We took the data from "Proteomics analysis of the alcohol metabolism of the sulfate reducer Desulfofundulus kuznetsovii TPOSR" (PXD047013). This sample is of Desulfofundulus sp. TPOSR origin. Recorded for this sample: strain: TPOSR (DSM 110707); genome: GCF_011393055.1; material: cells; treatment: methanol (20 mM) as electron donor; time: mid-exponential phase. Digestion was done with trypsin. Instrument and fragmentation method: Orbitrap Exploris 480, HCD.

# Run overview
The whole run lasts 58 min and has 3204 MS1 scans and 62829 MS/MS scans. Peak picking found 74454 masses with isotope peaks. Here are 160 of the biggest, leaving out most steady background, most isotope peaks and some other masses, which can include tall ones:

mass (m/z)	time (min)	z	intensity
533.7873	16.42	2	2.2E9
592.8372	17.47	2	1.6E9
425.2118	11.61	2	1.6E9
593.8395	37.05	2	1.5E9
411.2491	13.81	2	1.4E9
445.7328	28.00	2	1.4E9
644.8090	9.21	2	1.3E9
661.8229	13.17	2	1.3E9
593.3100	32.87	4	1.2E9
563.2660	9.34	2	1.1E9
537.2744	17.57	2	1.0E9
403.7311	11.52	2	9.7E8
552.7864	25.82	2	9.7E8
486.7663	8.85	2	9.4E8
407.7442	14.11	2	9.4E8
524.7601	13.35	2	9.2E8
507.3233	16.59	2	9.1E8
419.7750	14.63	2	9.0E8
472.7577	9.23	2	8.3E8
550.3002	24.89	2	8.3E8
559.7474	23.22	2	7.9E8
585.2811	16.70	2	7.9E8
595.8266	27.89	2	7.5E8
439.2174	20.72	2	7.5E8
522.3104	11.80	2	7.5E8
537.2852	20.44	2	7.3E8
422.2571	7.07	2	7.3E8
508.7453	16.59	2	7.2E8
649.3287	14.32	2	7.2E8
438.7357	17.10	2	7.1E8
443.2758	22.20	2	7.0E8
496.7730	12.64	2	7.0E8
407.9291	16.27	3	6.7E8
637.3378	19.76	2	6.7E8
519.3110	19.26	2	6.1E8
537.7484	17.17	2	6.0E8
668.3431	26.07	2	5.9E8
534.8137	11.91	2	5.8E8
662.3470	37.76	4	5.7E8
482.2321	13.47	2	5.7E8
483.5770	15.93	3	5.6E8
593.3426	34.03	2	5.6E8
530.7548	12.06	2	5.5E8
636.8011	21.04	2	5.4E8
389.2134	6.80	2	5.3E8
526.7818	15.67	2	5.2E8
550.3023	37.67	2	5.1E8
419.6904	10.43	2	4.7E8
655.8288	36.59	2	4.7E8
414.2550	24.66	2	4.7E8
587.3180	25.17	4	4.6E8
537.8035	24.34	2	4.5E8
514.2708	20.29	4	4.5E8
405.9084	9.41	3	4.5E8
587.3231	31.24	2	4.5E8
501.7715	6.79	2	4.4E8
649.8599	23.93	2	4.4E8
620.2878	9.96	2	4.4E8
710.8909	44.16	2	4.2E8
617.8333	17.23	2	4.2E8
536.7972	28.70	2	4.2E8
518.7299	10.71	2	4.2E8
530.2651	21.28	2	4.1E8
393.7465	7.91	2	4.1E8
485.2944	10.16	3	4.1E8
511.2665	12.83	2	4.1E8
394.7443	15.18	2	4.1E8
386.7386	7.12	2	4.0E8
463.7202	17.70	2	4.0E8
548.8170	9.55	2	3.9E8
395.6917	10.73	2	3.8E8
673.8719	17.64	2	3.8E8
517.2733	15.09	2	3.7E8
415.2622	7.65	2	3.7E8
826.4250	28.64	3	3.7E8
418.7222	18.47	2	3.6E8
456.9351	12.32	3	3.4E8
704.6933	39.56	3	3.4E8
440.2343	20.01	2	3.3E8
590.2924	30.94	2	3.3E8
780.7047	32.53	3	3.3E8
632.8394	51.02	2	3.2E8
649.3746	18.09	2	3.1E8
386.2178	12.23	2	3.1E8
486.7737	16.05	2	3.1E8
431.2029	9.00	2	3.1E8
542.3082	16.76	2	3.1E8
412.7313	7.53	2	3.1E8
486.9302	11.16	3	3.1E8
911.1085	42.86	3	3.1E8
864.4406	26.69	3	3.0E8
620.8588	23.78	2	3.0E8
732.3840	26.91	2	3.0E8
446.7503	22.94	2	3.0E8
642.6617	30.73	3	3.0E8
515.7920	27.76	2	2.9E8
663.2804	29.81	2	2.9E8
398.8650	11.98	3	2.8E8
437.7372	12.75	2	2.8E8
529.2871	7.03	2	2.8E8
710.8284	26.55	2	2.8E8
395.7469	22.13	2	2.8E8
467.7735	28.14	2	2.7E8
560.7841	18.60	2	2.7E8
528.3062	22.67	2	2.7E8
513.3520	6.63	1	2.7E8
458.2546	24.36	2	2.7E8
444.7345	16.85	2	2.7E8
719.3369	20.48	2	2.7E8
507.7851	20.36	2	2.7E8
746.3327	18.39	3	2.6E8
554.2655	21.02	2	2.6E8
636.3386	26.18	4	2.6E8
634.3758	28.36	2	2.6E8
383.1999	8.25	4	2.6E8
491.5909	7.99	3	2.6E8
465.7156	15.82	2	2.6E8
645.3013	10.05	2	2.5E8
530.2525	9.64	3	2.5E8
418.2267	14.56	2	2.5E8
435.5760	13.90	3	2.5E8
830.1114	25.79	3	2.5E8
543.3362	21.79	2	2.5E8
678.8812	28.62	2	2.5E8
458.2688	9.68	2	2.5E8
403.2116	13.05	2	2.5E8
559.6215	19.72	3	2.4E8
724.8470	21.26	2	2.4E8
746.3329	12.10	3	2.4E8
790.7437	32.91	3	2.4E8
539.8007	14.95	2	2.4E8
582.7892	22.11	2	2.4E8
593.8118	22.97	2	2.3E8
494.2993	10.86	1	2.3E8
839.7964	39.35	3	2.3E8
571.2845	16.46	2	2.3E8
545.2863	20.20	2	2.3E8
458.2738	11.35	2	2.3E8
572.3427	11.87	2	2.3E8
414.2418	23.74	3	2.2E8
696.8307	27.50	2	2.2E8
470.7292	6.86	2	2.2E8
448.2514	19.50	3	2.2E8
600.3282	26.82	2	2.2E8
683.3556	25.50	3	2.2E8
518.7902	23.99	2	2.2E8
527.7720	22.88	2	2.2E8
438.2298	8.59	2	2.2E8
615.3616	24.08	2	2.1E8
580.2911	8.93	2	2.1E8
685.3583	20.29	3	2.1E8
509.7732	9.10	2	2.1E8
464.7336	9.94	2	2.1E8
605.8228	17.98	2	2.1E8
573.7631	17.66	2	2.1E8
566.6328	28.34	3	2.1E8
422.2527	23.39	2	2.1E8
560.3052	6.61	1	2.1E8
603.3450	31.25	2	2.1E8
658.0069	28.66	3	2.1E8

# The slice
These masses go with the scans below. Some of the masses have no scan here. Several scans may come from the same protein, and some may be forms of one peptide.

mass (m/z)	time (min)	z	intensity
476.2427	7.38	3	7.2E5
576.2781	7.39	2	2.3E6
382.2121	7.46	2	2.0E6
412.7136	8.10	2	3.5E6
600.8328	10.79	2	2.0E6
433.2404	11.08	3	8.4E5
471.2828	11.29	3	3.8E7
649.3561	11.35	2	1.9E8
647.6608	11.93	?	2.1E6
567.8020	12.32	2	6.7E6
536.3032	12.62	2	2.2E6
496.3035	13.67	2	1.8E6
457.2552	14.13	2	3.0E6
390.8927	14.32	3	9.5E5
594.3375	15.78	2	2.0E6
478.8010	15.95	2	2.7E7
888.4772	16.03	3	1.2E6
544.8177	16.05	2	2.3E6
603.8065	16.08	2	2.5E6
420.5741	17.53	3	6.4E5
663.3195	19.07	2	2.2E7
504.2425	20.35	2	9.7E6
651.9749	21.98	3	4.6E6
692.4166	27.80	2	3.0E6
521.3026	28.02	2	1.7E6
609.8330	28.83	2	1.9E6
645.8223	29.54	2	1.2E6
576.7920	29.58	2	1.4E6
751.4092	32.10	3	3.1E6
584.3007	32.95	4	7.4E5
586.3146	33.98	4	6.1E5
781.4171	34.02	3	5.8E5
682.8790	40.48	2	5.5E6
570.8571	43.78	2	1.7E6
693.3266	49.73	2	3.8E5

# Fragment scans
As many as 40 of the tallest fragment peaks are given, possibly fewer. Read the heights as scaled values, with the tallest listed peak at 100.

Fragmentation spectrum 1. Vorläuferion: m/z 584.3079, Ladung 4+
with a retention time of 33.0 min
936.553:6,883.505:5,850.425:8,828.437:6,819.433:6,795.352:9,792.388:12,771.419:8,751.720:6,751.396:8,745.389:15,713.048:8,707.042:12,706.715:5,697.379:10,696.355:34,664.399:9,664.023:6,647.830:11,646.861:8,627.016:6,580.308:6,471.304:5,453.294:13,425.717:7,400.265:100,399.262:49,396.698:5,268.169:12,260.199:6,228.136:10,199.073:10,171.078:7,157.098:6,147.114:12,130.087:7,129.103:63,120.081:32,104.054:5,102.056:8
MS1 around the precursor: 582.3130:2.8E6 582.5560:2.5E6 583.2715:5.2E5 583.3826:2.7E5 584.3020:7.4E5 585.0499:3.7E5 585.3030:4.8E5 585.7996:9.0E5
Shortlist: unknown

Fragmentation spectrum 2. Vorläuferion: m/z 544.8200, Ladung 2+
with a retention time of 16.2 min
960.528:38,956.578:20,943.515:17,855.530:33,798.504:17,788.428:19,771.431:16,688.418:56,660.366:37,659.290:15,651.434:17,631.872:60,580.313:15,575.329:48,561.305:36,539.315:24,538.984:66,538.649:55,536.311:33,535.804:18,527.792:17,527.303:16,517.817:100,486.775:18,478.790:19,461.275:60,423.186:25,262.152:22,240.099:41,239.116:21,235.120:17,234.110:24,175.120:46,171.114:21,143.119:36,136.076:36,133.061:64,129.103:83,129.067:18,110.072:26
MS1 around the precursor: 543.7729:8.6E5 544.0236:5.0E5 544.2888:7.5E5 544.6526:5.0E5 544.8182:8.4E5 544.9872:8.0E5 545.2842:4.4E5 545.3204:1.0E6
Shortlist:
1. KGLRPVFGTN 99%
Fragment ions:
- 133.061: y1
- 234.110: y2
- 960.528: y9
- 651.434: b6
- 798.504: b7
- 855.530: b8
- 956.578: b9
- 478.790: b9 2+
- 943.515: y9-NH3

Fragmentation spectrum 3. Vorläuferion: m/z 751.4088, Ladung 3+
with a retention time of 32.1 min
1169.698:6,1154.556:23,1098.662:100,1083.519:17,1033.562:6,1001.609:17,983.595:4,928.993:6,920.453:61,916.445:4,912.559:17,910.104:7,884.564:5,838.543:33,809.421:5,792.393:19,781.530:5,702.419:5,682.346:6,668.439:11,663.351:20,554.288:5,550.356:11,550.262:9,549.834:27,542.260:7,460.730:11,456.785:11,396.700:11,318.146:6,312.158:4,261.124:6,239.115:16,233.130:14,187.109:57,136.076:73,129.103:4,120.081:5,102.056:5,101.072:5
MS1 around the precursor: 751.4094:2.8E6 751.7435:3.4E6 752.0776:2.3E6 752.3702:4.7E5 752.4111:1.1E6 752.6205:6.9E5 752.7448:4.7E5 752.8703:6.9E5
Shortlist: no reliable match

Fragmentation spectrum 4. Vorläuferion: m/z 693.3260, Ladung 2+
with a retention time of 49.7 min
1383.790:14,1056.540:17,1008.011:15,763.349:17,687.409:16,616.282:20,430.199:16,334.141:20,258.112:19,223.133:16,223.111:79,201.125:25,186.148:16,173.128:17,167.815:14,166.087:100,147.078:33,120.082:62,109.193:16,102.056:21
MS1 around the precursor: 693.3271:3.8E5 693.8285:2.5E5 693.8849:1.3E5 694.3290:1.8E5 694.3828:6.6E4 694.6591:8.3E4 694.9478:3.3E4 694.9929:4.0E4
Shortlist:
1. ATEQWFASIEGF 90%
Fragment ions:
- 166.087: y1
- 223.111: y2
- 430.199: b4
- 616.282: b5
- 763.349: b6
- 334.141: y3-H2O
- 201.125: internal SI
- 258.112: internal EQ
- 102.056: imm(E)
- 120.082: imm(F)

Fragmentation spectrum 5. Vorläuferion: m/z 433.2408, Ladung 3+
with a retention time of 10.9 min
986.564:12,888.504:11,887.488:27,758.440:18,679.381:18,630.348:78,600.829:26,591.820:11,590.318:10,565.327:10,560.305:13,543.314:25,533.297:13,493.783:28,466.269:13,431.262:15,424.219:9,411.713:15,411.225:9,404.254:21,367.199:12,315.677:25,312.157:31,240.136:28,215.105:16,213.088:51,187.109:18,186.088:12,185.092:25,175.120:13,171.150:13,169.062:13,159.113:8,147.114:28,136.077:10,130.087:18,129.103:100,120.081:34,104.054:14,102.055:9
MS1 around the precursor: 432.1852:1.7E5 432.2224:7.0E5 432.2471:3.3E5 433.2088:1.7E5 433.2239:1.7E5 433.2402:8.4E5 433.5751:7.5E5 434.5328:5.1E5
Shortlist:
1. PDVVEKPEVGTK 99%
Fragment ions:
- 147.114: y1
- 404.254: y4
- 533.297: y5
- 630.348: y6
- 315.677: y6 2+
- 758.440: y7
- 887.488: y8
- 986.564: y9
- 493.783: y9 2+
- 543.314: y10 2+
- 600.829: y11 2+
- 213.088: b2
- 312.157: b3
- 411.225: b4
- 129.103: y1-H2O
- 130.087: y1-NH3
- 591.820: y11-H2O 2+
- 185.092: a2
- 187.109: internal DV-CO
- 215.105: internal DV
- 102.055: imm(E)

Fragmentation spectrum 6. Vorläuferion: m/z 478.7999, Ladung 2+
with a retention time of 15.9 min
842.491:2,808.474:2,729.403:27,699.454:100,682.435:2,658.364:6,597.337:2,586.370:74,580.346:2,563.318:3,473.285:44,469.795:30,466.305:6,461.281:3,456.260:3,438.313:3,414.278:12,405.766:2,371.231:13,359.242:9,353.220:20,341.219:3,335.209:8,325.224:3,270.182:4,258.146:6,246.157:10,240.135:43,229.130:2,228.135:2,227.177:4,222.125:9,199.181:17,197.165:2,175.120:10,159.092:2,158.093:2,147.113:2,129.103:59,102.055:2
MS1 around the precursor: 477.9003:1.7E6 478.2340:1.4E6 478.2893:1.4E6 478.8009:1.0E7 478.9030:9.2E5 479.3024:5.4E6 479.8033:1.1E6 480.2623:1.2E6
Shortlist:
1. EKLLNIAR 99%
Fragment ions:
- 175.120: y1
- 246.157: y2
- 359.242: y3
- 473.285: y4
- 586.370: y5
- 699.454: y6
- 414.278: y7 2+
- 258.146: b2
- 371.231: b3
- 158.093: y1-NH3
- 229.130: y2-NH3
- 456.260: y4-NH3
- 405.766: y7-NH3 2+
- 240.135: b2-H2O
- 353.220: b3-H2O
- 466.305: b4-H2O
- 580.346: b5-H2O
- 102.055: a1
- 469.795: p-H2O 2+
- 199.181: internal LL-CO
- 227.177: internal LL
- 228.135: internal LN
- 341.219: internal LLN

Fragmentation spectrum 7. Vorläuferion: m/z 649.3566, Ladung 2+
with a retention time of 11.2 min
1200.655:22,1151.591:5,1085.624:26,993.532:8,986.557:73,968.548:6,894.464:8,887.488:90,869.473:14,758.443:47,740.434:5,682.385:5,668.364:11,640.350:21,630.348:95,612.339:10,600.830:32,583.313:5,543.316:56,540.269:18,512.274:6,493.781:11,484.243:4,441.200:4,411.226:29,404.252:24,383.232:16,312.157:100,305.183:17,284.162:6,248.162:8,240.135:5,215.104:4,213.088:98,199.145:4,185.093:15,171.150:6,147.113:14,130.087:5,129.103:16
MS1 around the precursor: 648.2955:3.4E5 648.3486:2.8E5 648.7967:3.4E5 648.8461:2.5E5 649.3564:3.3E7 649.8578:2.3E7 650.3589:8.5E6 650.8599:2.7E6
Same neutral mass as scan 5, in a different charge state and at about the same time. Recurring here: that scan's y4, y6, y7, y8, y9, y9 2+, y10 2+ and y11 2+.
Shortlist:
1. PDVVEKPEVGTK 99%
Fragment ions:
- 147.113: y1
- 248.162: y2
- 305.183: y3
- 404.252: y4
- 630.348: y6
- 758.443: y7
- 887.488: y8
- 986.557: y9
- 493.781: y9 2+
- 1085.624: y10
- 543.316: y10 2+
- 1200.655: y11
- 600.830: y11 2+
- 213.088: b2
- 312.157: b3
- 411.226: b4
- 540.269: b5
- 668.364: b6
- 894.464: b8
- 993.532: b9
- 1151.591: b11
- 129.103: y1-H2O
- 130.087: y1-NH3
- 612.339: y6-H2O
- 740.434: y7-H2O
- 869.473: y8-H2O
- 968.548: y9-H2O
- 185.093: a2
- 284.162: a3
- 383.232: a4
- 512.274: a5
- 640.350: p-H2O 2+
- 171.150: internal VV-CO
- 199.145: internal VV
- 215.104: internal DV
- 484.243: internal EKPE

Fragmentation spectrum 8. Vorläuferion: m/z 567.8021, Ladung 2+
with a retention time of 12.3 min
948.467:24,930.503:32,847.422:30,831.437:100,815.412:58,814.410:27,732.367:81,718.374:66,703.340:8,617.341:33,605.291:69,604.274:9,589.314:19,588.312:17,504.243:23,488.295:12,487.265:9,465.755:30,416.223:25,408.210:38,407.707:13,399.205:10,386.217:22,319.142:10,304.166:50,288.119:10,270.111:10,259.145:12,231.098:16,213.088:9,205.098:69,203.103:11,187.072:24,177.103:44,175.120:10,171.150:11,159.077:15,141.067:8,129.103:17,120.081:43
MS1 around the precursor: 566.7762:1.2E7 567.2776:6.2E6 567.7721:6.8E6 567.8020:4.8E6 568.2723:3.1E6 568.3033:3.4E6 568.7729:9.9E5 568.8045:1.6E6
Shortlist:
1. GFVVDEQGRK 99%
Fragment ions:
- 488.295: y4
- 617.341: y5
- 732.367: y6
- 831.437: y7
- 416.223: y7 2+
- 930.503: y8
- 465.755: y8 2+
- 205.098: b2
- 304.166: b3
- 129.103: y1-H2O
- 814.410: y7-NH3
- 407.707: y7-NH3 2+
- 177.103: a2
- 120.081: imm(F)

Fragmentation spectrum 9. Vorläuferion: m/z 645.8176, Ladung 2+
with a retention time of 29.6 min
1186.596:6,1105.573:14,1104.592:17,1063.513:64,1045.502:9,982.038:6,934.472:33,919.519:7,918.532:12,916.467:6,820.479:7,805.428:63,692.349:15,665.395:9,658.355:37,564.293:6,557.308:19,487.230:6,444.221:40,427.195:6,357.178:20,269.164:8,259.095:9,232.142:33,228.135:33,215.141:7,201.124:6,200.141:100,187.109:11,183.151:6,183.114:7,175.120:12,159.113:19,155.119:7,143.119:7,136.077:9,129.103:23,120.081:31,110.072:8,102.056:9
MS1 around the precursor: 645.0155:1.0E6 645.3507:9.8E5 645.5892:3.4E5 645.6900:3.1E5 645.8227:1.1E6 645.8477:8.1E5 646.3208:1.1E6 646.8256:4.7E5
Shortlist:
1. NIEEFTLPDGR 90%
Fragment ions:
- 175.120: y1
- 232.142: y2
- 444.221: y4
- 557.308: y5
- 658.355: y6
- 805.428: y7
- 934.472: y8
- 1063.513: y9
- 228.135: b2
- 357.178: b3
- 427.195: y4-NH3
- 916.467: y8-H2O
- 1045.502: y9-H2O
- 200.141: a2
- 215.141: internal TL
- 259.095: internal EE
- 102.056: imm(E)
- 120.081: imm(F)

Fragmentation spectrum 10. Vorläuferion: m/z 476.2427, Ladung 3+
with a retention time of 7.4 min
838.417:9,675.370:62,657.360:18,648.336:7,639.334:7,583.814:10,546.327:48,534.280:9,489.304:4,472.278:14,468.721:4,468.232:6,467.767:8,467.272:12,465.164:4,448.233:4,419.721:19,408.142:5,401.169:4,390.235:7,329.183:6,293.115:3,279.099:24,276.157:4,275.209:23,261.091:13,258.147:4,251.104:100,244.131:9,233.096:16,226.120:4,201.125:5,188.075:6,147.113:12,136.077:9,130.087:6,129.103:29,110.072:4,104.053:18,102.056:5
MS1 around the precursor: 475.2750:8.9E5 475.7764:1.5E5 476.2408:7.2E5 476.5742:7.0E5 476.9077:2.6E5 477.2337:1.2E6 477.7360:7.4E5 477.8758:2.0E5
Shortlist:
1. MEVTKDNHPVEK 99%
Fragment ions:
- 147.113: y1
- 276.157: y2
- 472.278: y4
- 534.280: y9 2+
- 583.814: y10 2+
- 648.336: y11 2+
- 261.091: b2
- 129.103: y1-H2O
- 130.087: y1-NH3
- 258.147: y2-H2O
- 639.334: y11-H2O 2+
- 233.096: a2
- 448.233: internal NHPV
- 102.056: imm(E)
- 104.053: imm(M)
- 110.072: imm(H)

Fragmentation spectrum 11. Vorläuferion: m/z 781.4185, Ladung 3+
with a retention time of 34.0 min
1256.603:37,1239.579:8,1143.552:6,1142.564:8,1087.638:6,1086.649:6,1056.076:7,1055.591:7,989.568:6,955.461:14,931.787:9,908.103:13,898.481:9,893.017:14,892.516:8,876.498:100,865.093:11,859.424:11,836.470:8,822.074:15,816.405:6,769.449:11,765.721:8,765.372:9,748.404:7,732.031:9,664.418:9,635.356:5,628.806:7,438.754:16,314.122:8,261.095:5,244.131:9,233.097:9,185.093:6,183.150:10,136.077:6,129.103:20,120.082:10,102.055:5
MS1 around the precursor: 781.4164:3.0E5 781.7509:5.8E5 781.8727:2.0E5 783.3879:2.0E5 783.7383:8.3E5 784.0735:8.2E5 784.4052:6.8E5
Shortlist:
1. KEILDGLEEDNPLPDTFRIK 90%
Fragment ions:
- 664.418: y5
- 876.498: y7
- 438.754: y7 2+
- 1086.649: y9
- 769.449: b7
- 898.481: b8
- 1142.564: b10
- 1256.603: b11
- 628.806: b11 2+
- 129.103: y1-H2O
- 1239.579: b11-NH3
- 955.461: b17-NH3 2+
- 102.055: imm(E)
- 120.082: imm(F)

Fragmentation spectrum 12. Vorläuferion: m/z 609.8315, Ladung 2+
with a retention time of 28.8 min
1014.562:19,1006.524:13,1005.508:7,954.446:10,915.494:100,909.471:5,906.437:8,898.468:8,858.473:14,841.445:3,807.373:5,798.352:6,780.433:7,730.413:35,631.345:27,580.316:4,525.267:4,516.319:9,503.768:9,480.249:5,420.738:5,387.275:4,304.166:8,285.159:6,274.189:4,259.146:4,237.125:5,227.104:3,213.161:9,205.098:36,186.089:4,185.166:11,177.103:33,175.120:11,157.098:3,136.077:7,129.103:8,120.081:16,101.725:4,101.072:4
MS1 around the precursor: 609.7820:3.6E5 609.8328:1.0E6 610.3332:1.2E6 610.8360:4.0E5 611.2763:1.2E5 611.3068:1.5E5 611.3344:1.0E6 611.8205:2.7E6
Shortlist:
1. GFVGQVDEIVR 99%
Fragment ions:
- 175.120: y1
- 274.189: y2
- 387.275: y3
- 516.319: y4
- 631.345: y5
- 730.413: y6
- 858.473: y7
- 915.494: y8
- 1014.562: y9
- 205.098: b2
- 304.166: b3
- 841.445: y7-NH3
- 420.738: y7-H2O 2+
- 898.468: y8-NH3
- 177.103: a2
- 129.103: internal VG-CO
- 157.098: internal VG
- 185.166: internal IV-CO
- 186.089: internal GQ
- 213.161: internal IV
- 285.159: internal VGQ
- 101.072: imm(Q)
- 120.081: imm(F)

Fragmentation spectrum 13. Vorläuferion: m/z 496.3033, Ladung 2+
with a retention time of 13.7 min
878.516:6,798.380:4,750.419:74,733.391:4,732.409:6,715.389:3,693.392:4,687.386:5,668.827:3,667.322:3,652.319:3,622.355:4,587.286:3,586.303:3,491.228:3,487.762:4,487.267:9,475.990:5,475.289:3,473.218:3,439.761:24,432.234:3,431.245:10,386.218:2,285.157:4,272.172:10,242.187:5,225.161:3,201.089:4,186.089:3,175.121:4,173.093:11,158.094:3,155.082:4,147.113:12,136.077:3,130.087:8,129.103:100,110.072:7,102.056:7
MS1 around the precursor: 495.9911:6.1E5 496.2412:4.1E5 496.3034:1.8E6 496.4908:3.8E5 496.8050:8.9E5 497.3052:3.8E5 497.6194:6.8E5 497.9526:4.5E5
Shortlist:
1. LKGAFNTIK 99%
Fragment ions:
- 147.113: y1
- 475.289: y4
- 622.355: y5
- 693.392: y6
- 750.419: y7
- 878.516: y8
- 439.761: y8 2+
- 242.187: b2
- 732.409: b7
- 129.103: y1-H2O
- 130.087: y1-NH3
- 733.391: y7-NH3
- 431.245: y8-NH3 2+
- 225.161: b2-NH3
- 715.389: b7-NH3

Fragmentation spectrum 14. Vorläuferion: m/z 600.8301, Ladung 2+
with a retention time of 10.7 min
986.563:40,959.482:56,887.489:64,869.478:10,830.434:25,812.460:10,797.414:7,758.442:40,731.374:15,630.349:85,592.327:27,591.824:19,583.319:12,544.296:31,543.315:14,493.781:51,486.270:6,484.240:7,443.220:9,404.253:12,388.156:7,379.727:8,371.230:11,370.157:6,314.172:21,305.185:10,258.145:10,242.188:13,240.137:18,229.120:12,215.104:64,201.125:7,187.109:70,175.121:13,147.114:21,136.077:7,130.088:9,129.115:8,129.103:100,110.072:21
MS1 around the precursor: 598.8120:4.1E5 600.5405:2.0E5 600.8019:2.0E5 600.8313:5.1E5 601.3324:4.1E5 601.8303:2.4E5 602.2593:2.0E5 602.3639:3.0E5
Compared with scan 7, the neutral mass is about 97.05 Da lighter. The peaks in common include that scan's y3, y4, y6, y7, y8, y9, y9 2+ and y10 2+. Shifted by that mass: scan 7's b3 to 215.104 (b2 here), b4 to 314.172 (b3 here), b5 to 443.220 (b4 here), b8 to 797.414 (b7 here).
Shortlist:
1. DVVEKPEVGTK 99%
Fragment ions:
- 147.114: y1
- 305.185: y3
- 404.253: y4
- 630.349: y6
- 758.442: y7
- 379.727: y7 2+
- 887.489: y8
- 986.563: y9
- 493.781: y9 2+
- 543.315: y10 2+
- 215.104: b2
- 314.172: b3
- 443.220: b4
- 797.414: b7
- 129.103: y1-H2O
- 130.088: y1-NH3
- 258.145: y5-H2O 2+
- 869.478: y8-H2O
- 187.109: a2
- 591.824: p-H2O 2+
- 592.327: p-NH3 2+
- 201.125: internal VE-CO
- 229.120: internal VE
- 484.240: internal EKPE

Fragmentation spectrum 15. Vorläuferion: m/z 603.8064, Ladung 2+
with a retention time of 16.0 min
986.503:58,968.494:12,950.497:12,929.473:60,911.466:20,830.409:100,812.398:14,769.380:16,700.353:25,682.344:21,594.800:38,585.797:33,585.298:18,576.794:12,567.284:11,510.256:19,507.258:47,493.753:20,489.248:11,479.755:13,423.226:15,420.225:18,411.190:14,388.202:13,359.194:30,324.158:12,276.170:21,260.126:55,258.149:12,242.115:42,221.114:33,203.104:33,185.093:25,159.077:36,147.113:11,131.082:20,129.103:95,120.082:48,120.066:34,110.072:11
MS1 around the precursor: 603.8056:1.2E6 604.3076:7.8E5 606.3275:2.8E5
Shortlist:
1. GSFKSPPEVGTT 99%
Fragment ions:
- 120.066: y1
- 221.114: y2
- 700.353: y7
- 420.225: b4
- 507.258: b5
- 830.409: b8
- 929.473: b9
- 986.503: b10
- 493.753: b10 2+
- 203.104: y2-H2O
- 260.126: y3-H2O
- 359.194: y4-H2O
- 682.344: y7-H2O
- 769.380: y8-H2O
- 489.248: b5-H2O
- 812.398: b8-H2O
- 911.466: b9-H2O
- 968.494: b10-H2O
- 594.800: p-H2O 2+
- 131.082: internal GT-CO
- 159.077: internal GT
- 185.093: internal SP
- 276.170: internal FK
- 324.158: internal PPE
- 411.190: internal SPPE
- 423.226: internal PPEV
- 120.082: imm(F)

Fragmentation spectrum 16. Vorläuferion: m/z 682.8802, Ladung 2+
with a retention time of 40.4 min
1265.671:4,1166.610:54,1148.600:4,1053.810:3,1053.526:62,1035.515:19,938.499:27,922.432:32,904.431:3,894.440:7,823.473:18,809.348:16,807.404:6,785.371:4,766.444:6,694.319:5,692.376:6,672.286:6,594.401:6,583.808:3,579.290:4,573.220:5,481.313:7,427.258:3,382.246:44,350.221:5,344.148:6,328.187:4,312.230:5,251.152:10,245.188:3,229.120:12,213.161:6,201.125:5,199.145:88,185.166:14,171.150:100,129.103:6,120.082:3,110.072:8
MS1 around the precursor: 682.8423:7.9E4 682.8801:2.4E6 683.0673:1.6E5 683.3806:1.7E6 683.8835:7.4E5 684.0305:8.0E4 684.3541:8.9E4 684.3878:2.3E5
Shortlist:
1. VVIDDGGDLVHLL 99%
Fragment ions:
- 245.188: y2
- 382.246: y3
- 481.313: y4
- 594.401: y5
- 766.444: y7
- 823.473: y8
- 938.499: y9
- 1053.526: y10
- 1166.610: y11
- 583.808: y11 2+
- 1265.671: y12
- 199.145: b2
- 312.230: b3
- 427.258: b4
- 1035.515: y10-H2O
- 1148.600: y11-H2O
- 171.150: a2
- 185.166: internal VI-CO
- 201.125: internal ID-CO
- 213.161: internal VI
- 229.120: internal ID
- 251.152: internal HL
- 328.187: internal VID
- 344.148: internal IDD
- 350.221: internal LVH
- 110.072: imm(H)

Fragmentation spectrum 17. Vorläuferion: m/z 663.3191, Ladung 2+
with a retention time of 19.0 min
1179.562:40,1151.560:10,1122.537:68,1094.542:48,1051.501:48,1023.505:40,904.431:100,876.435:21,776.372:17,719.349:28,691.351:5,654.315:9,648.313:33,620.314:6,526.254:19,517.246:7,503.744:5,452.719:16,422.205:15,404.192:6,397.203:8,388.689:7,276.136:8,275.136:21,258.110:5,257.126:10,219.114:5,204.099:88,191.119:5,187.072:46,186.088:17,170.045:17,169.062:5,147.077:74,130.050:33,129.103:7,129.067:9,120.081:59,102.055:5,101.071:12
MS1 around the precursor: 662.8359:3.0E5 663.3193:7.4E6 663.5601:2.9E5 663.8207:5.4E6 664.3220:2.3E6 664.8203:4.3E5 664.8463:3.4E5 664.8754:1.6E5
Shortlist:
1. GRFTGEAGQFAGQ 99%
Fragment ions:
- 147.077: y1
- 204.099: y2
- 275.136: y3
- 422.205: y4
- 648.313: b6
- 719.349: b7
- 776.372: b8
- 388.689: b8 2+
- 904.431: b9
- 452.719: b9 2+
- 1051.501: b10
- 526.254: b10 2+
- 1122.537: b11
- 1179.562: b12
- 129.067: y1-H2O
- 130.050: y1-NH3
- 186.088: y2-H2O
- 187.072: y2-NH3
- 257.126: y3-H2O
- 258.110: y3-NH3
- 404.192: y4-H2O
- 517.246: b10-H2O 2+
- 620.314: a6
- 691.351: a7
- 876.435: a9
- 1023.505: a10
- 1094.542: a11
- 1151.560: a12
- 654.315: p-H2O 2+
- 191.119: internal FA-CO
- 219.114: internal FA
- 276.136: internal QF
- 101.071: imm(Q)
- 102.055: imm(E)
- 120.081: imm(F)

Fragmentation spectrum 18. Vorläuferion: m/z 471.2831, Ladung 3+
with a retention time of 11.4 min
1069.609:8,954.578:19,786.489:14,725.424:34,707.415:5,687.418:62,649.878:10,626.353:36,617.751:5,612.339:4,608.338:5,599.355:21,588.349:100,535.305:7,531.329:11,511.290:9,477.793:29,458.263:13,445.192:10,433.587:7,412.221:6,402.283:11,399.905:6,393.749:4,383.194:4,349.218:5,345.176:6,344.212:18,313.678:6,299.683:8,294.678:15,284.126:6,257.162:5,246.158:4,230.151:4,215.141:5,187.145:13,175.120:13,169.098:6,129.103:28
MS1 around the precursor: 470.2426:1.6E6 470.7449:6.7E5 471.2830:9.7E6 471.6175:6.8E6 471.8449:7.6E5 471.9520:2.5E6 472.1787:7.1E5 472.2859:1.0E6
Shortlist:
1. LTKDPAVVGEVKR 99%
Fragment ions:
- 175.120: y1
- 402.283: y3
- 531.329: y4
- 588.349: y5
- 294.678: y5 2+
- 687.418: y6
- 344.212: y6 2+
- 786.489: y7
- 393.749: y7 2+
- 954.578: y9
- 477.793: y9 2+
- 1069.609: y10
- 535.305: y10 2+
- 599.355: y11 2+
- 399.905: y11 3+
- 649.878: y12 2+
- 433.587: y12 3+
- 215.141: b2
- 458.263: b4
- 626.353: b6
- 313.678: b6 2+
- 725.424: b7
- 257.162: y4-H2O 2+
- 608.338: b6-H2O
- 707.415: b7-H2O
- 187.145: a2
- 169.098: internal PA
- 230.151: internal TK
- 284.126: internal DPA
- 345.176: internal TKD
- 383.194: internal DPAV
- 412.221: internal KDPA

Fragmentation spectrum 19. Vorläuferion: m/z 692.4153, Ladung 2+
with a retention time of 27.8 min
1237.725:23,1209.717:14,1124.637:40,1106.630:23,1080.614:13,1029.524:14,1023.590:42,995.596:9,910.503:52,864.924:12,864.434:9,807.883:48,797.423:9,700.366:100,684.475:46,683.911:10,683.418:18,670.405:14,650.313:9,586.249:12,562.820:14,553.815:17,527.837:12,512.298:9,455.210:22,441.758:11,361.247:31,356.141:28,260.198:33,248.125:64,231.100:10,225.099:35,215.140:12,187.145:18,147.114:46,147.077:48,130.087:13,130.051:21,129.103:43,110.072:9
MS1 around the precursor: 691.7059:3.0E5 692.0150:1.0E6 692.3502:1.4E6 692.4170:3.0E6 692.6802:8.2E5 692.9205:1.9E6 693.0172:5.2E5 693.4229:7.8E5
Shortlist:
1. TIDRVDPLLTLK 99%
Fragment ions:
- 147.114: y1
- 260.198: y2
- 361.247: y3
- 684.475: y6
- 527.837: y9 2+
- 215.140: b2
- 700.366: b6
- 797.423: b7
- 910.503: b8
- 1023.590: b9
- 512.298: b9 2+
- 1124.637: b10
- 562.820: b10 2+
- 1237.725: b11
- 129.103: y1-H2O
- 130.087: y1-NH3
- 1106.630: b10-H2O
- 553.815: b10-H2O 2+
- 187.145: a2
- 995.596: a9
- 683.418: p-H2O 2+
- 683.911: p-NH3 2+

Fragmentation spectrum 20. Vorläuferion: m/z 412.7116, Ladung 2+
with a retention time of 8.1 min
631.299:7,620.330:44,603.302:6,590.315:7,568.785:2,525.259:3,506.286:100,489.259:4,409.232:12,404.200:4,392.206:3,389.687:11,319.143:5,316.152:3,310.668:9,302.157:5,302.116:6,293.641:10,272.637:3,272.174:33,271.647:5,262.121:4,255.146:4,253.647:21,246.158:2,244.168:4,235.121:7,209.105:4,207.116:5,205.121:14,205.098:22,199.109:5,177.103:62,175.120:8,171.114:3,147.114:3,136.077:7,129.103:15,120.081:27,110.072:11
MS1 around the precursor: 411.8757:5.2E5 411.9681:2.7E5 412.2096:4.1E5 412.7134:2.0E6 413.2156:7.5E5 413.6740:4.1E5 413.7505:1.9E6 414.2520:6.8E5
Shortlist:
1. GFNPHPR 90%
Fragment ions:
- 175.120: y1
- 272.174: y2
- 409.232: y3
- 506.286: y4
- 253.647: y4 2+
- 620.330: y5
- 310.668: y5 2+
- 205.098: b2
- 319.143: b3
- 255.146: y2-NH3
- 392.206: y3-NH3
- 489.259: y4-NH3
- 603.302: y5-NH3
- 302.157: y5-NH3 2+
- 302.116: b3-NH3
- 177.103: a2
- 404.200: p-NH3 2+
- 235.121: internal PH
- 262.121: internal FN
- 110.072: imm(H)
- 120.081: imm(F)

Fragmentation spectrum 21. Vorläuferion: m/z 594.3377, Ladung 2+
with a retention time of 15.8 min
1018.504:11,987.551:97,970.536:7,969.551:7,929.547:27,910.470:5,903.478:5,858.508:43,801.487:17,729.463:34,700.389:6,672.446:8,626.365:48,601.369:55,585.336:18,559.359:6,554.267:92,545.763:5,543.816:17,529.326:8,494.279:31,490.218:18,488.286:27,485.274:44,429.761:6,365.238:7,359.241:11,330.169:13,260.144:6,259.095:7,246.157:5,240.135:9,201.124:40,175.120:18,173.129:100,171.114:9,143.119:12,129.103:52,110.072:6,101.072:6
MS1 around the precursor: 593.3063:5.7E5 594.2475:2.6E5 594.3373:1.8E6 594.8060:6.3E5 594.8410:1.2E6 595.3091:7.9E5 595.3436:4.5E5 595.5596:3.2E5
Shortlist:
1. TVEEKIELAR 99%
Fragment ions:
- 175.120: y1
- 246.157: y2
- 359.241: y3
- 488.286: y4
- 601.369: y5
- 729.463: y6
- 365.238: y6 2+
- 858.508: y7
- 429.761: y7 2+
- 987.551: y8
- 494.279: y8 2+
- 543.816: y9 2+
- 201.124: b2
- 330.169: b3
- 700.389: b6
- 969.551: y8-H2O
- 485.274: y8-H2O 2+
- 173.129: a2
- 585.336: p-H2O 2+
- 259.095: internal EE

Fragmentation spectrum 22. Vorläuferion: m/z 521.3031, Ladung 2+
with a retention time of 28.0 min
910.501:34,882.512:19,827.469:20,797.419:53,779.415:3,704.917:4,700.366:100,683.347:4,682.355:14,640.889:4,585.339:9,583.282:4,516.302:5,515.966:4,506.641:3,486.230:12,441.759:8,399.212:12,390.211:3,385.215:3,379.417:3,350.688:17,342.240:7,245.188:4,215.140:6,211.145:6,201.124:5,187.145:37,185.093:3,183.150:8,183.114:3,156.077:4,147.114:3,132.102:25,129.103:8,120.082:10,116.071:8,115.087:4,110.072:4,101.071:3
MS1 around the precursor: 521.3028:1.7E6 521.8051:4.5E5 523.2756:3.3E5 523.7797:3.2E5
Compared with scan 19, the neutral mass is about 342.22 Da lighter. Recurring here: scan 19's b2, b6, b7 and b8.
Shortlist:
1. TIDRVDPLL 99%
Fragment ions:
- 132.102: y1
- 245.188: y2
- 342.240: y3
- 827.469: y7
- 215.140: b2
- 585.339: b5
- 700.366: b6
- 350.688: b6 2+
- 797.419: b7
- 399.212: b7 2+
- 910.501: b8
- 682.355: b6-H2O
- 683.347: b6-NH3
- 779.415: b7-H2O
- 390.211: b7-H2O 2+
- 187.145: a2
- 882.512: a8
- 183.150: internal PL-CO
- 211.145: internal PL
- 486.230: internal DRVD

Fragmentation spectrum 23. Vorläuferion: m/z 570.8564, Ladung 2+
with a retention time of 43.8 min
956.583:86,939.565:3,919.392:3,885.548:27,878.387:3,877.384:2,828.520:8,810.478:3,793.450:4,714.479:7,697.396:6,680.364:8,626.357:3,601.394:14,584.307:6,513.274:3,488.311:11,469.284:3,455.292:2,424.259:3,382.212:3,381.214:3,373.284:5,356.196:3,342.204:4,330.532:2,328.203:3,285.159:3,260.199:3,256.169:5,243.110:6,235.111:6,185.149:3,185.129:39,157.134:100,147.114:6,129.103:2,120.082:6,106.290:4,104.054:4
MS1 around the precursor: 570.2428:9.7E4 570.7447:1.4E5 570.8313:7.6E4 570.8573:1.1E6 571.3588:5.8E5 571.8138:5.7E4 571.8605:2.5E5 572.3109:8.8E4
Shortlist:
1. AIAGNLLDLLK 99%
Fragment ions:
- 147.114: y1
- 260.199: y2
- 373.284: y3
- 488.311: y4
- 601.394: y5
- 714.479: y6
- 828.520: y7
- 885.548: y8
- 956.583: y9
- 185.129: b2
- 256.169: b3
- 129.103: y1-H2O
- 939.565: y9-NH3
- 157.134: a2
- 243.110: internal AGN
- 285.159: internal GNL
- 342.204: internal LLD
- 356.196: internal IAGN
- 455.292: internal LLDL

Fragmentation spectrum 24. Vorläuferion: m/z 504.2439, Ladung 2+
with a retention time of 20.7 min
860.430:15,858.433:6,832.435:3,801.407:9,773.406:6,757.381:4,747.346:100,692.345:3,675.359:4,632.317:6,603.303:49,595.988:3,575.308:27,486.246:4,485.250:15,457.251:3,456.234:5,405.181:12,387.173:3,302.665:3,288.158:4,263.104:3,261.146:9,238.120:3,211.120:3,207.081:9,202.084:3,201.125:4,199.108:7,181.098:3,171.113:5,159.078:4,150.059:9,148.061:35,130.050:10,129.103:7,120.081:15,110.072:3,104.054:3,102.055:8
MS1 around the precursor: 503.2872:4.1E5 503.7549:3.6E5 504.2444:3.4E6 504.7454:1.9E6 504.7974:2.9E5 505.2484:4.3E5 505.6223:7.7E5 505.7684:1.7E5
Shortlist:
1. ARQEFDLE 95%
Fragment ions:
- 148.061: y1
- 261.146: y2
- 485.250: b4
- 632.317: b5
- 747.346: b6
- 860.430: b7
- 130.050: y1-H2O
- 211.120: b2-NH3
- 457.251: a4
- 832.435: a7
- 263.104: internal FD
- 405.181: internal QEF
- 102.055: imm(E)
- 120.081: imm(F)

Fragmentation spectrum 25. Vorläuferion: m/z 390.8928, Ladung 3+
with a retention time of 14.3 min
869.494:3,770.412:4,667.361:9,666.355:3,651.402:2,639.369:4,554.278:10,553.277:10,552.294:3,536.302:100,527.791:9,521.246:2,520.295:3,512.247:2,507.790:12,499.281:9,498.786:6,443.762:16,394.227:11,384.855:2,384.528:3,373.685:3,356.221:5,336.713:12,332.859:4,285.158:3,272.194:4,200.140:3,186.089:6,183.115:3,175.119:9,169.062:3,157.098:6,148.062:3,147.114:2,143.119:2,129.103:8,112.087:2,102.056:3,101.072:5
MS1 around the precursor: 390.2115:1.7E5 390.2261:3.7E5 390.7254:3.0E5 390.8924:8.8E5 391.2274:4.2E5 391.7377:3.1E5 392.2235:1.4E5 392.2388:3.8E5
Shortlist:
1. VGQVDEIVRR 99%
Fragment ions:
- 175.119: y1
- 272.194: y4 2+
- 336.713: y5 2+
- 394.227: y6 2+
- 443.762: y7 2+
- 507.790: y8 2+
- 536.302: y9 2+
- 157.098: b2
- 285.158: b3
- 498.786: b9 2+
- 770.412: y6-NH3
- 869.494: y7-NH3
- 499.281: y8-NH3 2+
- 527.791: y9-NH3 2+
- 129.103: a2
- 186.089: internal GQ
- 101.072: imm(Q)
- 102.056: imm(E)
- 112.087: imm(R-NH3)

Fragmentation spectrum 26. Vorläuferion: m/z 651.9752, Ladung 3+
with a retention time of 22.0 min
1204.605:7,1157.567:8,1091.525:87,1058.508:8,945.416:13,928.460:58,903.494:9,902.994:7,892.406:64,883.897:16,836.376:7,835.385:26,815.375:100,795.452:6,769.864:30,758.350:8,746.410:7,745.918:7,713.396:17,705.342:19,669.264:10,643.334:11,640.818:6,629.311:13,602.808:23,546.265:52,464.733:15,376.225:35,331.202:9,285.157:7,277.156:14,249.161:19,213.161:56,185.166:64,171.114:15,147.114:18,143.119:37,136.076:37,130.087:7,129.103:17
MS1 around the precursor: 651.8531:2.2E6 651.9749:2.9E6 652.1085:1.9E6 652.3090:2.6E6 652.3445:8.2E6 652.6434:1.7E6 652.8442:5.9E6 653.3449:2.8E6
Shortlist:
1. AVNMEEESLRAEQYER 90%
Fragment ions:
- 640.818: y10 2+
- 705.342: y11 2+
- 769.864: y12 2+
- 835.385: y13 2+
- 892.406: y14 2+
- 171.114: b2
- 285.157: b3
- 883.897: y14-NH3 2+
- 143.119: a2
- 136.076: imm(Y)

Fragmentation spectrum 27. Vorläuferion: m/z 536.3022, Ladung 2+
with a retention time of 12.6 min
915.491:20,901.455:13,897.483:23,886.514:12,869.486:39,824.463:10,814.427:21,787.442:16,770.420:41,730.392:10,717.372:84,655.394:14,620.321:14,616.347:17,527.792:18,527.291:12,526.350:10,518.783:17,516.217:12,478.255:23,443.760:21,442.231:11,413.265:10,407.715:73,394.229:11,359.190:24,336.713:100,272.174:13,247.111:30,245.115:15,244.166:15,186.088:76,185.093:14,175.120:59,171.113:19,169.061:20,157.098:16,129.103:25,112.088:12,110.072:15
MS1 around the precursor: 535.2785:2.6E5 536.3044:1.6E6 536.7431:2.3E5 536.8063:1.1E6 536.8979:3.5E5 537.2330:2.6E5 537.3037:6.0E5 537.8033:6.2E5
Compared with scan 25, the neutral mass is about 99.07 Da lighter. The peaks in common include that scan's y1, y5 2+, y6 2+ and y7 2+. Moved by the same mass: scan 25's b3 to 186.088 (b2 here).
Shortlist:
1. GQVDEIVRR 99%
Fragment ions:
- 175.120: y1
- 336.713: y5 2+
- 787.442: y6
- 394.229: y6 2+
- 886.514: y7
- 443.760: y7 2+
- 186.088: b2
- 897.483: b8
- 413.265: y3-NH3
- 526.350: y4-NH3
- 655.394: y5-NH3
- 770.420: y6-NH3
- 869.486: y7-NH3
- 169.061: b2-NH3
- 527.291: p-H2O 2+
- 527.792: p-NH3 2+
- 112.088: imm(R-NH3)

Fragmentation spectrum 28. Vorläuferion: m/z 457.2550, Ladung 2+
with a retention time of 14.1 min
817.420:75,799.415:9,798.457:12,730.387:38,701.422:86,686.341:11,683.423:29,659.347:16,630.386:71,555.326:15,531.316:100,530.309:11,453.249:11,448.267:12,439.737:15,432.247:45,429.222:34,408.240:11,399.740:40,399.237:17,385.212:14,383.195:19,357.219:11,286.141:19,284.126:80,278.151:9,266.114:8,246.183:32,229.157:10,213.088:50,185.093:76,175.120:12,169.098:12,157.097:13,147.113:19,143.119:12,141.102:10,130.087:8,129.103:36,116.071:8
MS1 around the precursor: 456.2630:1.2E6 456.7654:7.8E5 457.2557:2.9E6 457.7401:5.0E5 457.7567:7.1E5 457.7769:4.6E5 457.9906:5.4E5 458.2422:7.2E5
Shortlist:
1. DPAVVGEVK 99%
Fragment ions:
- 147.113: y1
- 246.183: y2
- 432.247: y4
- 531.316: y5
- 630.386: y6
- 701.422: y7
- 399.740: y8 2+
- 213.088: b2
- 284.126: b3
- 383.195: b4
- 129.103: y1-H2O
- 130.087: y1-NH3
- 229.157: y2-NH3
- 357.219: y3-H2O
- 266.114: b3-H2O
- 185.093: a2
- 141.102: internal PA-CO
- 157.097: internal VG
- 169.098: internal PA
- 286.141: internal VGE
- 385.212: internal VVGE

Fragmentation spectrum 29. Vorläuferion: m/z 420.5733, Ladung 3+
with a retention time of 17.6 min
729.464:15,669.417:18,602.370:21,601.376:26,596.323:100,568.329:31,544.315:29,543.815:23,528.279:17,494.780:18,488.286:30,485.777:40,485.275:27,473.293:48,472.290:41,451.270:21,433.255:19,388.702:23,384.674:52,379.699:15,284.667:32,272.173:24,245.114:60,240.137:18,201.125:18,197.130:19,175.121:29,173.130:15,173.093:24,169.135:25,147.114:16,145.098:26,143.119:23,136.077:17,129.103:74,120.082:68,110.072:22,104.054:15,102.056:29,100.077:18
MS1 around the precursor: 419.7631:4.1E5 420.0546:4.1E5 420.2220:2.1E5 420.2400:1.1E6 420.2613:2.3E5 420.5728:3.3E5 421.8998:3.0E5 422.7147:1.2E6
Shortlist:
1. ATVEEKIELAR at M+1 98%
Fragment ions:
- 175.121: y1
- 488.286: y4
- 601.376: y5
- 729.464: y6
- 543.815: y9 2+
- 173.093: b2
- 485.275: y8-H2O 2+
- 145.098: a2
- 102.056: imm(E)
- 485.777: y8-H2O 2+ 13C
- 544.315: y9 2+ 13C

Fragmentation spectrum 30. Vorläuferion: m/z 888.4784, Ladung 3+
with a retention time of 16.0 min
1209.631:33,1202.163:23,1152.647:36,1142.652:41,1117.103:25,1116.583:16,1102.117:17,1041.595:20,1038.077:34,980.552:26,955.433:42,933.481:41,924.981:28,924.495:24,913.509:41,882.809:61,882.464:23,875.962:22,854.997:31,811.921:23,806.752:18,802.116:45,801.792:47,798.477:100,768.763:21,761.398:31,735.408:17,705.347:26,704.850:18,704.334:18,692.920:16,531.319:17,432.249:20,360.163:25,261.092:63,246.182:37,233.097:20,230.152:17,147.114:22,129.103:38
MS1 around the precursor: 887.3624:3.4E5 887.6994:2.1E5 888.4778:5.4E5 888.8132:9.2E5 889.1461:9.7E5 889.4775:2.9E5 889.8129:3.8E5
Against scan 10, the neutral mass is about 1236.71 Da heavier. Recurring here: scan 10's b2 and y1. Shifted by that mass, divided by the ion's charge: that scan's y9 2+ to 1152.647 (y21 2+ here), y10 2+ to 1202.163 (y22 2+ here).
Shortlist:
1. MEVTKDNHPVEKLTKDPAVVGEVK 99%
Fragment ions:
- 147.114: y1
- 246.182: y2
- 432.249: y4
- 531.319: y5
- 798.477: y8
- 913.509: y9
- 1041.595: y10
- 1142.652: y11
- 854.997: y16 2+
- 980.552: y18 2+
- 1038.077: y19 2+
- 1102.117: y20 2+
- 1152.647: y21 2+
- 768.763: y21 3+
- 1202.163: y22 2+
- 261.092: b2
- 360.163: b3
- 704.334: b6
- 955.433: b8
- 704.850: b12 2+
- 761.398: b13 2+
- 811.921: b14 2+
- 875.962: b15 2+
- 933.481: b16 2+
- 1116.583: b20 2+
- 1209.631: b22 2+
- 129.103: y1-H2O
- 924.981: b16-NH3 2+
- 233.097: a2
- 882.464: p-H2O 3+
- 882.809: p-NH3 3+
- 230.152: internal TK
- 705.347: b12 2+ 13C

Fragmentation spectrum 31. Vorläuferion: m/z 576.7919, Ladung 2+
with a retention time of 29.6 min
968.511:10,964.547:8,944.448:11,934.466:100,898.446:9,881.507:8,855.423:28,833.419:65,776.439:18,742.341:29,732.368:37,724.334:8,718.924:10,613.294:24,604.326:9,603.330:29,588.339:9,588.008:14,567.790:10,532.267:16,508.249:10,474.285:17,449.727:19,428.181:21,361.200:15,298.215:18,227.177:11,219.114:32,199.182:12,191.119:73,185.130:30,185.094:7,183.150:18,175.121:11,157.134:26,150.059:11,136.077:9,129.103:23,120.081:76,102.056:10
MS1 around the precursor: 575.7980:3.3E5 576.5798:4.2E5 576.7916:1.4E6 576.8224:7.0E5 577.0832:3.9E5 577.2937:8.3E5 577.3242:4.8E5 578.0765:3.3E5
Shortlist:
1. AFTTEEIWR 99%
Fragment ions:
- 175.121: y1
- 361.200: y2
- 474.285: y3
- 603.330: y4
- 732.368: y5
- 833.419: y6
- 934.466: y7
- 219.114: b2
- 532.267: y8-H2O 2+
- 191.119: a2
- 567.790: p-H2O 2+
- 102.056: imm(E)
- 120.081: imm(F)

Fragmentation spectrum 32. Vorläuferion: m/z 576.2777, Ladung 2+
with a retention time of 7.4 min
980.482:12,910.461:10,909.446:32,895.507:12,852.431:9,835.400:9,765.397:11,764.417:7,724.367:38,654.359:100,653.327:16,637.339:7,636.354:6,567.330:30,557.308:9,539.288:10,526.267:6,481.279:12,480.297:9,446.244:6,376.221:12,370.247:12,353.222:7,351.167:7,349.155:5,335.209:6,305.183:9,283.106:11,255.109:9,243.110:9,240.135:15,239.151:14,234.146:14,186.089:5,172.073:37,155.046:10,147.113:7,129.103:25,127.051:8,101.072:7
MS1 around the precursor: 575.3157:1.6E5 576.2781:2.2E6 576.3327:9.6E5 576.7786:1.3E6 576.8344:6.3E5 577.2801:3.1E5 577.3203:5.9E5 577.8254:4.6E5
Shortlist:
1. GNAGQANYAASK 99%
Fragment ions:
- 147.113: y1
- 234.146: y2
- 305.183: y3
- 376.221: y4
- 539.288: y5
- 653.327: y6
- 724.367: y7
- 852.431: y8
- 909.446: y9
- 980.482: y10
- 172.073: b2
- 243.110: b3
- 129.103: y1-H2O
- 835.400: y8-NH3
- 155.046: b2-NH3
- 283.106: b4-NH3
- 186.089: internal NA
- 349.155: internal ANY
- 101.072: imm(Q)

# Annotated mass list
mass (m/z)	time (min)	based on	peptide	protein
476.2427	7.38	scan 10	MEVTKDNHPVEK	nuoB
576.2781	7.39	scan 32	GNAGQANYAASK	3-oxoacyl-[acyl-carrier-protein] reductase (A0A1M6EL22)
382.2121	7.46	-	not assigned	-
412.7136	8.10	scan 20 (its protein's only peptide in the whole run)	GFNPHPR	DUF2344 domain-containing protein (A0A6N7IMZ2) (rests on one peptide)
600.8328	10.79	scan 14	DVVEKPEVGTK	Uncharacterized protein (A0A1M6DIP3)
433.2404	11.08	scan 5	PDVVEKPEVGTK	Uncharacterized protein (A0A1M6DIP3)
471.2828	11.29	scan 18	LTKDPAVVGEVKR	nuoB
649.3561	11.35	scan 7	PDVVEKPEVGTK	Uncharacterized protein (A0A1M6DIP3)
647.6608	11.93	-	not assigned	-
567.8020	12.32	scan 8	GFVVDEQGRK	ileS
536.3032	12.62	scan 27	GQVDEIVRR	coaX
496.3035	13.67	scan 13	LKGAFNTIK	3-oxoacyl-[acyl-carrier-protein] reductase (A0A1M6EL22)
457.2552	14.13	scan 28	DPAVVGEVK	nuoB
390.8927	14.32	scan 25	VGQVDEIVRR	coaX
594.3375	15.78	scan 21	TVEEKIELAR	PmbA protein (A0A1M6GI57)
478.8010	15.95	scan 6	EKLLNIAR	nuoB
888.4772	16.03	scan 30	MEVTKDNHPVEKLTKDPAVVGEVK	nuoB
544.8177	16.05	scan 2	KGLRPVFGTN	Putative heme d1 biosynthesis radical SAM protein NirJ2 (A0A1M6L7A9)
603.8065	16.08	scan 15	GSFKSPPEVGTT	PmbA protein (A0A1M6GI57)
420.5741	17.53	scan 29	ATVEEKIELAR at M+1	PmbA protein (A0A1M6GI57)
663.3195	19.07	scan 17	GRFTGEAGQFAGQ	ileS
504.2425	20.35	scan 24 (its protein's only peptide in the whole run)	ARQEFDLE	hemC (rests on one peptide)
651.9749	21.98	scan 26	AVNMEEESLRAEQYER	Putative heme d1 biosynthesis radical SAM protein NirJ2 (A0A1M6L7A9)
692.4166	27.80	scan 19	TIDRVDPLLTLK	coaX
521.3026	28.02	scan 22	TIDRVDPLL	coaX
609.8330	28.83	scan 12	GFVGQVDEIVR	coaX
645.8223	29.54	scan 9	NIEEFTLPDGR	ahcY
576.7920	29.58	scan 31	AFTTEEIWR	ileS
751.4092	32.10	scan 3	not assigned	-
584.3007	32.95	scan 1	not assigned	-
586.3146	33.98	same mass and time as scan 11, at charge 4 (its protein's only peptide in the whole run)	KEILDGLEEDNPLPDTFRIK	Cell division protein FtsX (A0A1M6C247) (rests on one peptide)
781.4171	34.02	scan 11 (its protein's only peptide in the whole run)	KEILDGLEEDNPLPDTFRIK	Cell division protein FtsX (A0A1M6C247) (rests on one peptide)
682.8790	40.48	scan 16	VVIDDGGDLVHLL	ahcY
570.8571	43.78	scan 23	AIAGNLLDLLK	PmbA protein (A0A1M6GI57)
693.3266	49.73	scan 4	ATEQWFASIEGF	ileS

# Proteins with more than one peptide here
- Scans 2 and 26: 2 peptides of Putative heme d1 biosynthesis radical SAM protein NirJ2 (SAMN02745219_03071, A0A1M6L7A9, Desulfofundulus thermosubterraneus). These scans cover residues 73-82 and 181-196 of its 333 residues.
- Scans 4, 8, 17 and 31: 4 peptides of Isoleucine--tRNA ligase (ileS, A0A1M6CHS0, Desulfofundulus thermosubterraneus). These scans cover residues 352-364, 407-418, 589-598 and 763-771 of its 931 residues.
- Scans 5, 7 and 14: 2 peptides of Uncharacterized protein (SAMN02745219_00928, A0A1M6DIP3, Desulfofundulus thermosubterraneus). These scans cover residues 2-13 of its 55 residues.
- Scans 6, 10, 18, 28 and 30: 5 peptides of NADH-quinone oxidoreductase subunit B (nuoB, A0A1M6KVK7, Desulfofundulus thermosubterraneus). These scans cover residues 1-25 and 33-40 of its 179 residues.
- Scans 9 and 16: 2 peptides of Adenosylhomocysteinase (ahcY, A0A6N7IP92, Desulfofundulus thermobenzoicus). These scans cover residues 121-133 and 318-328 of its 424 residues.
- Scans 12, 19, 22, 25 and 27: 5 peptides of Type III pantothenate kinase (coaX, A0A1M6JX74, Desulfofundulus thermosubterraneus). These scans cover residues 195-206 and 233-244 of its 258 residues.
- Scans 13 and 32: 2 peptides of 3-oxoacyl-[acyl-carrier-protein] reductase (SAMN02745219_01234, A0A1M6EL22, Desulfofundulus thermosubterraneus). These scans cover residues 115-123 and 148-159 of its 247 residues.
- Scans 15, 21, 23 and 29: 4 peptides of PmbA protein (SAMN02745219_01742, A0A1M6GI57, Desulfofundulus thermosubterraneus). These scans cover residues 118-128, 333-344 and 406-416 of its 446 residues.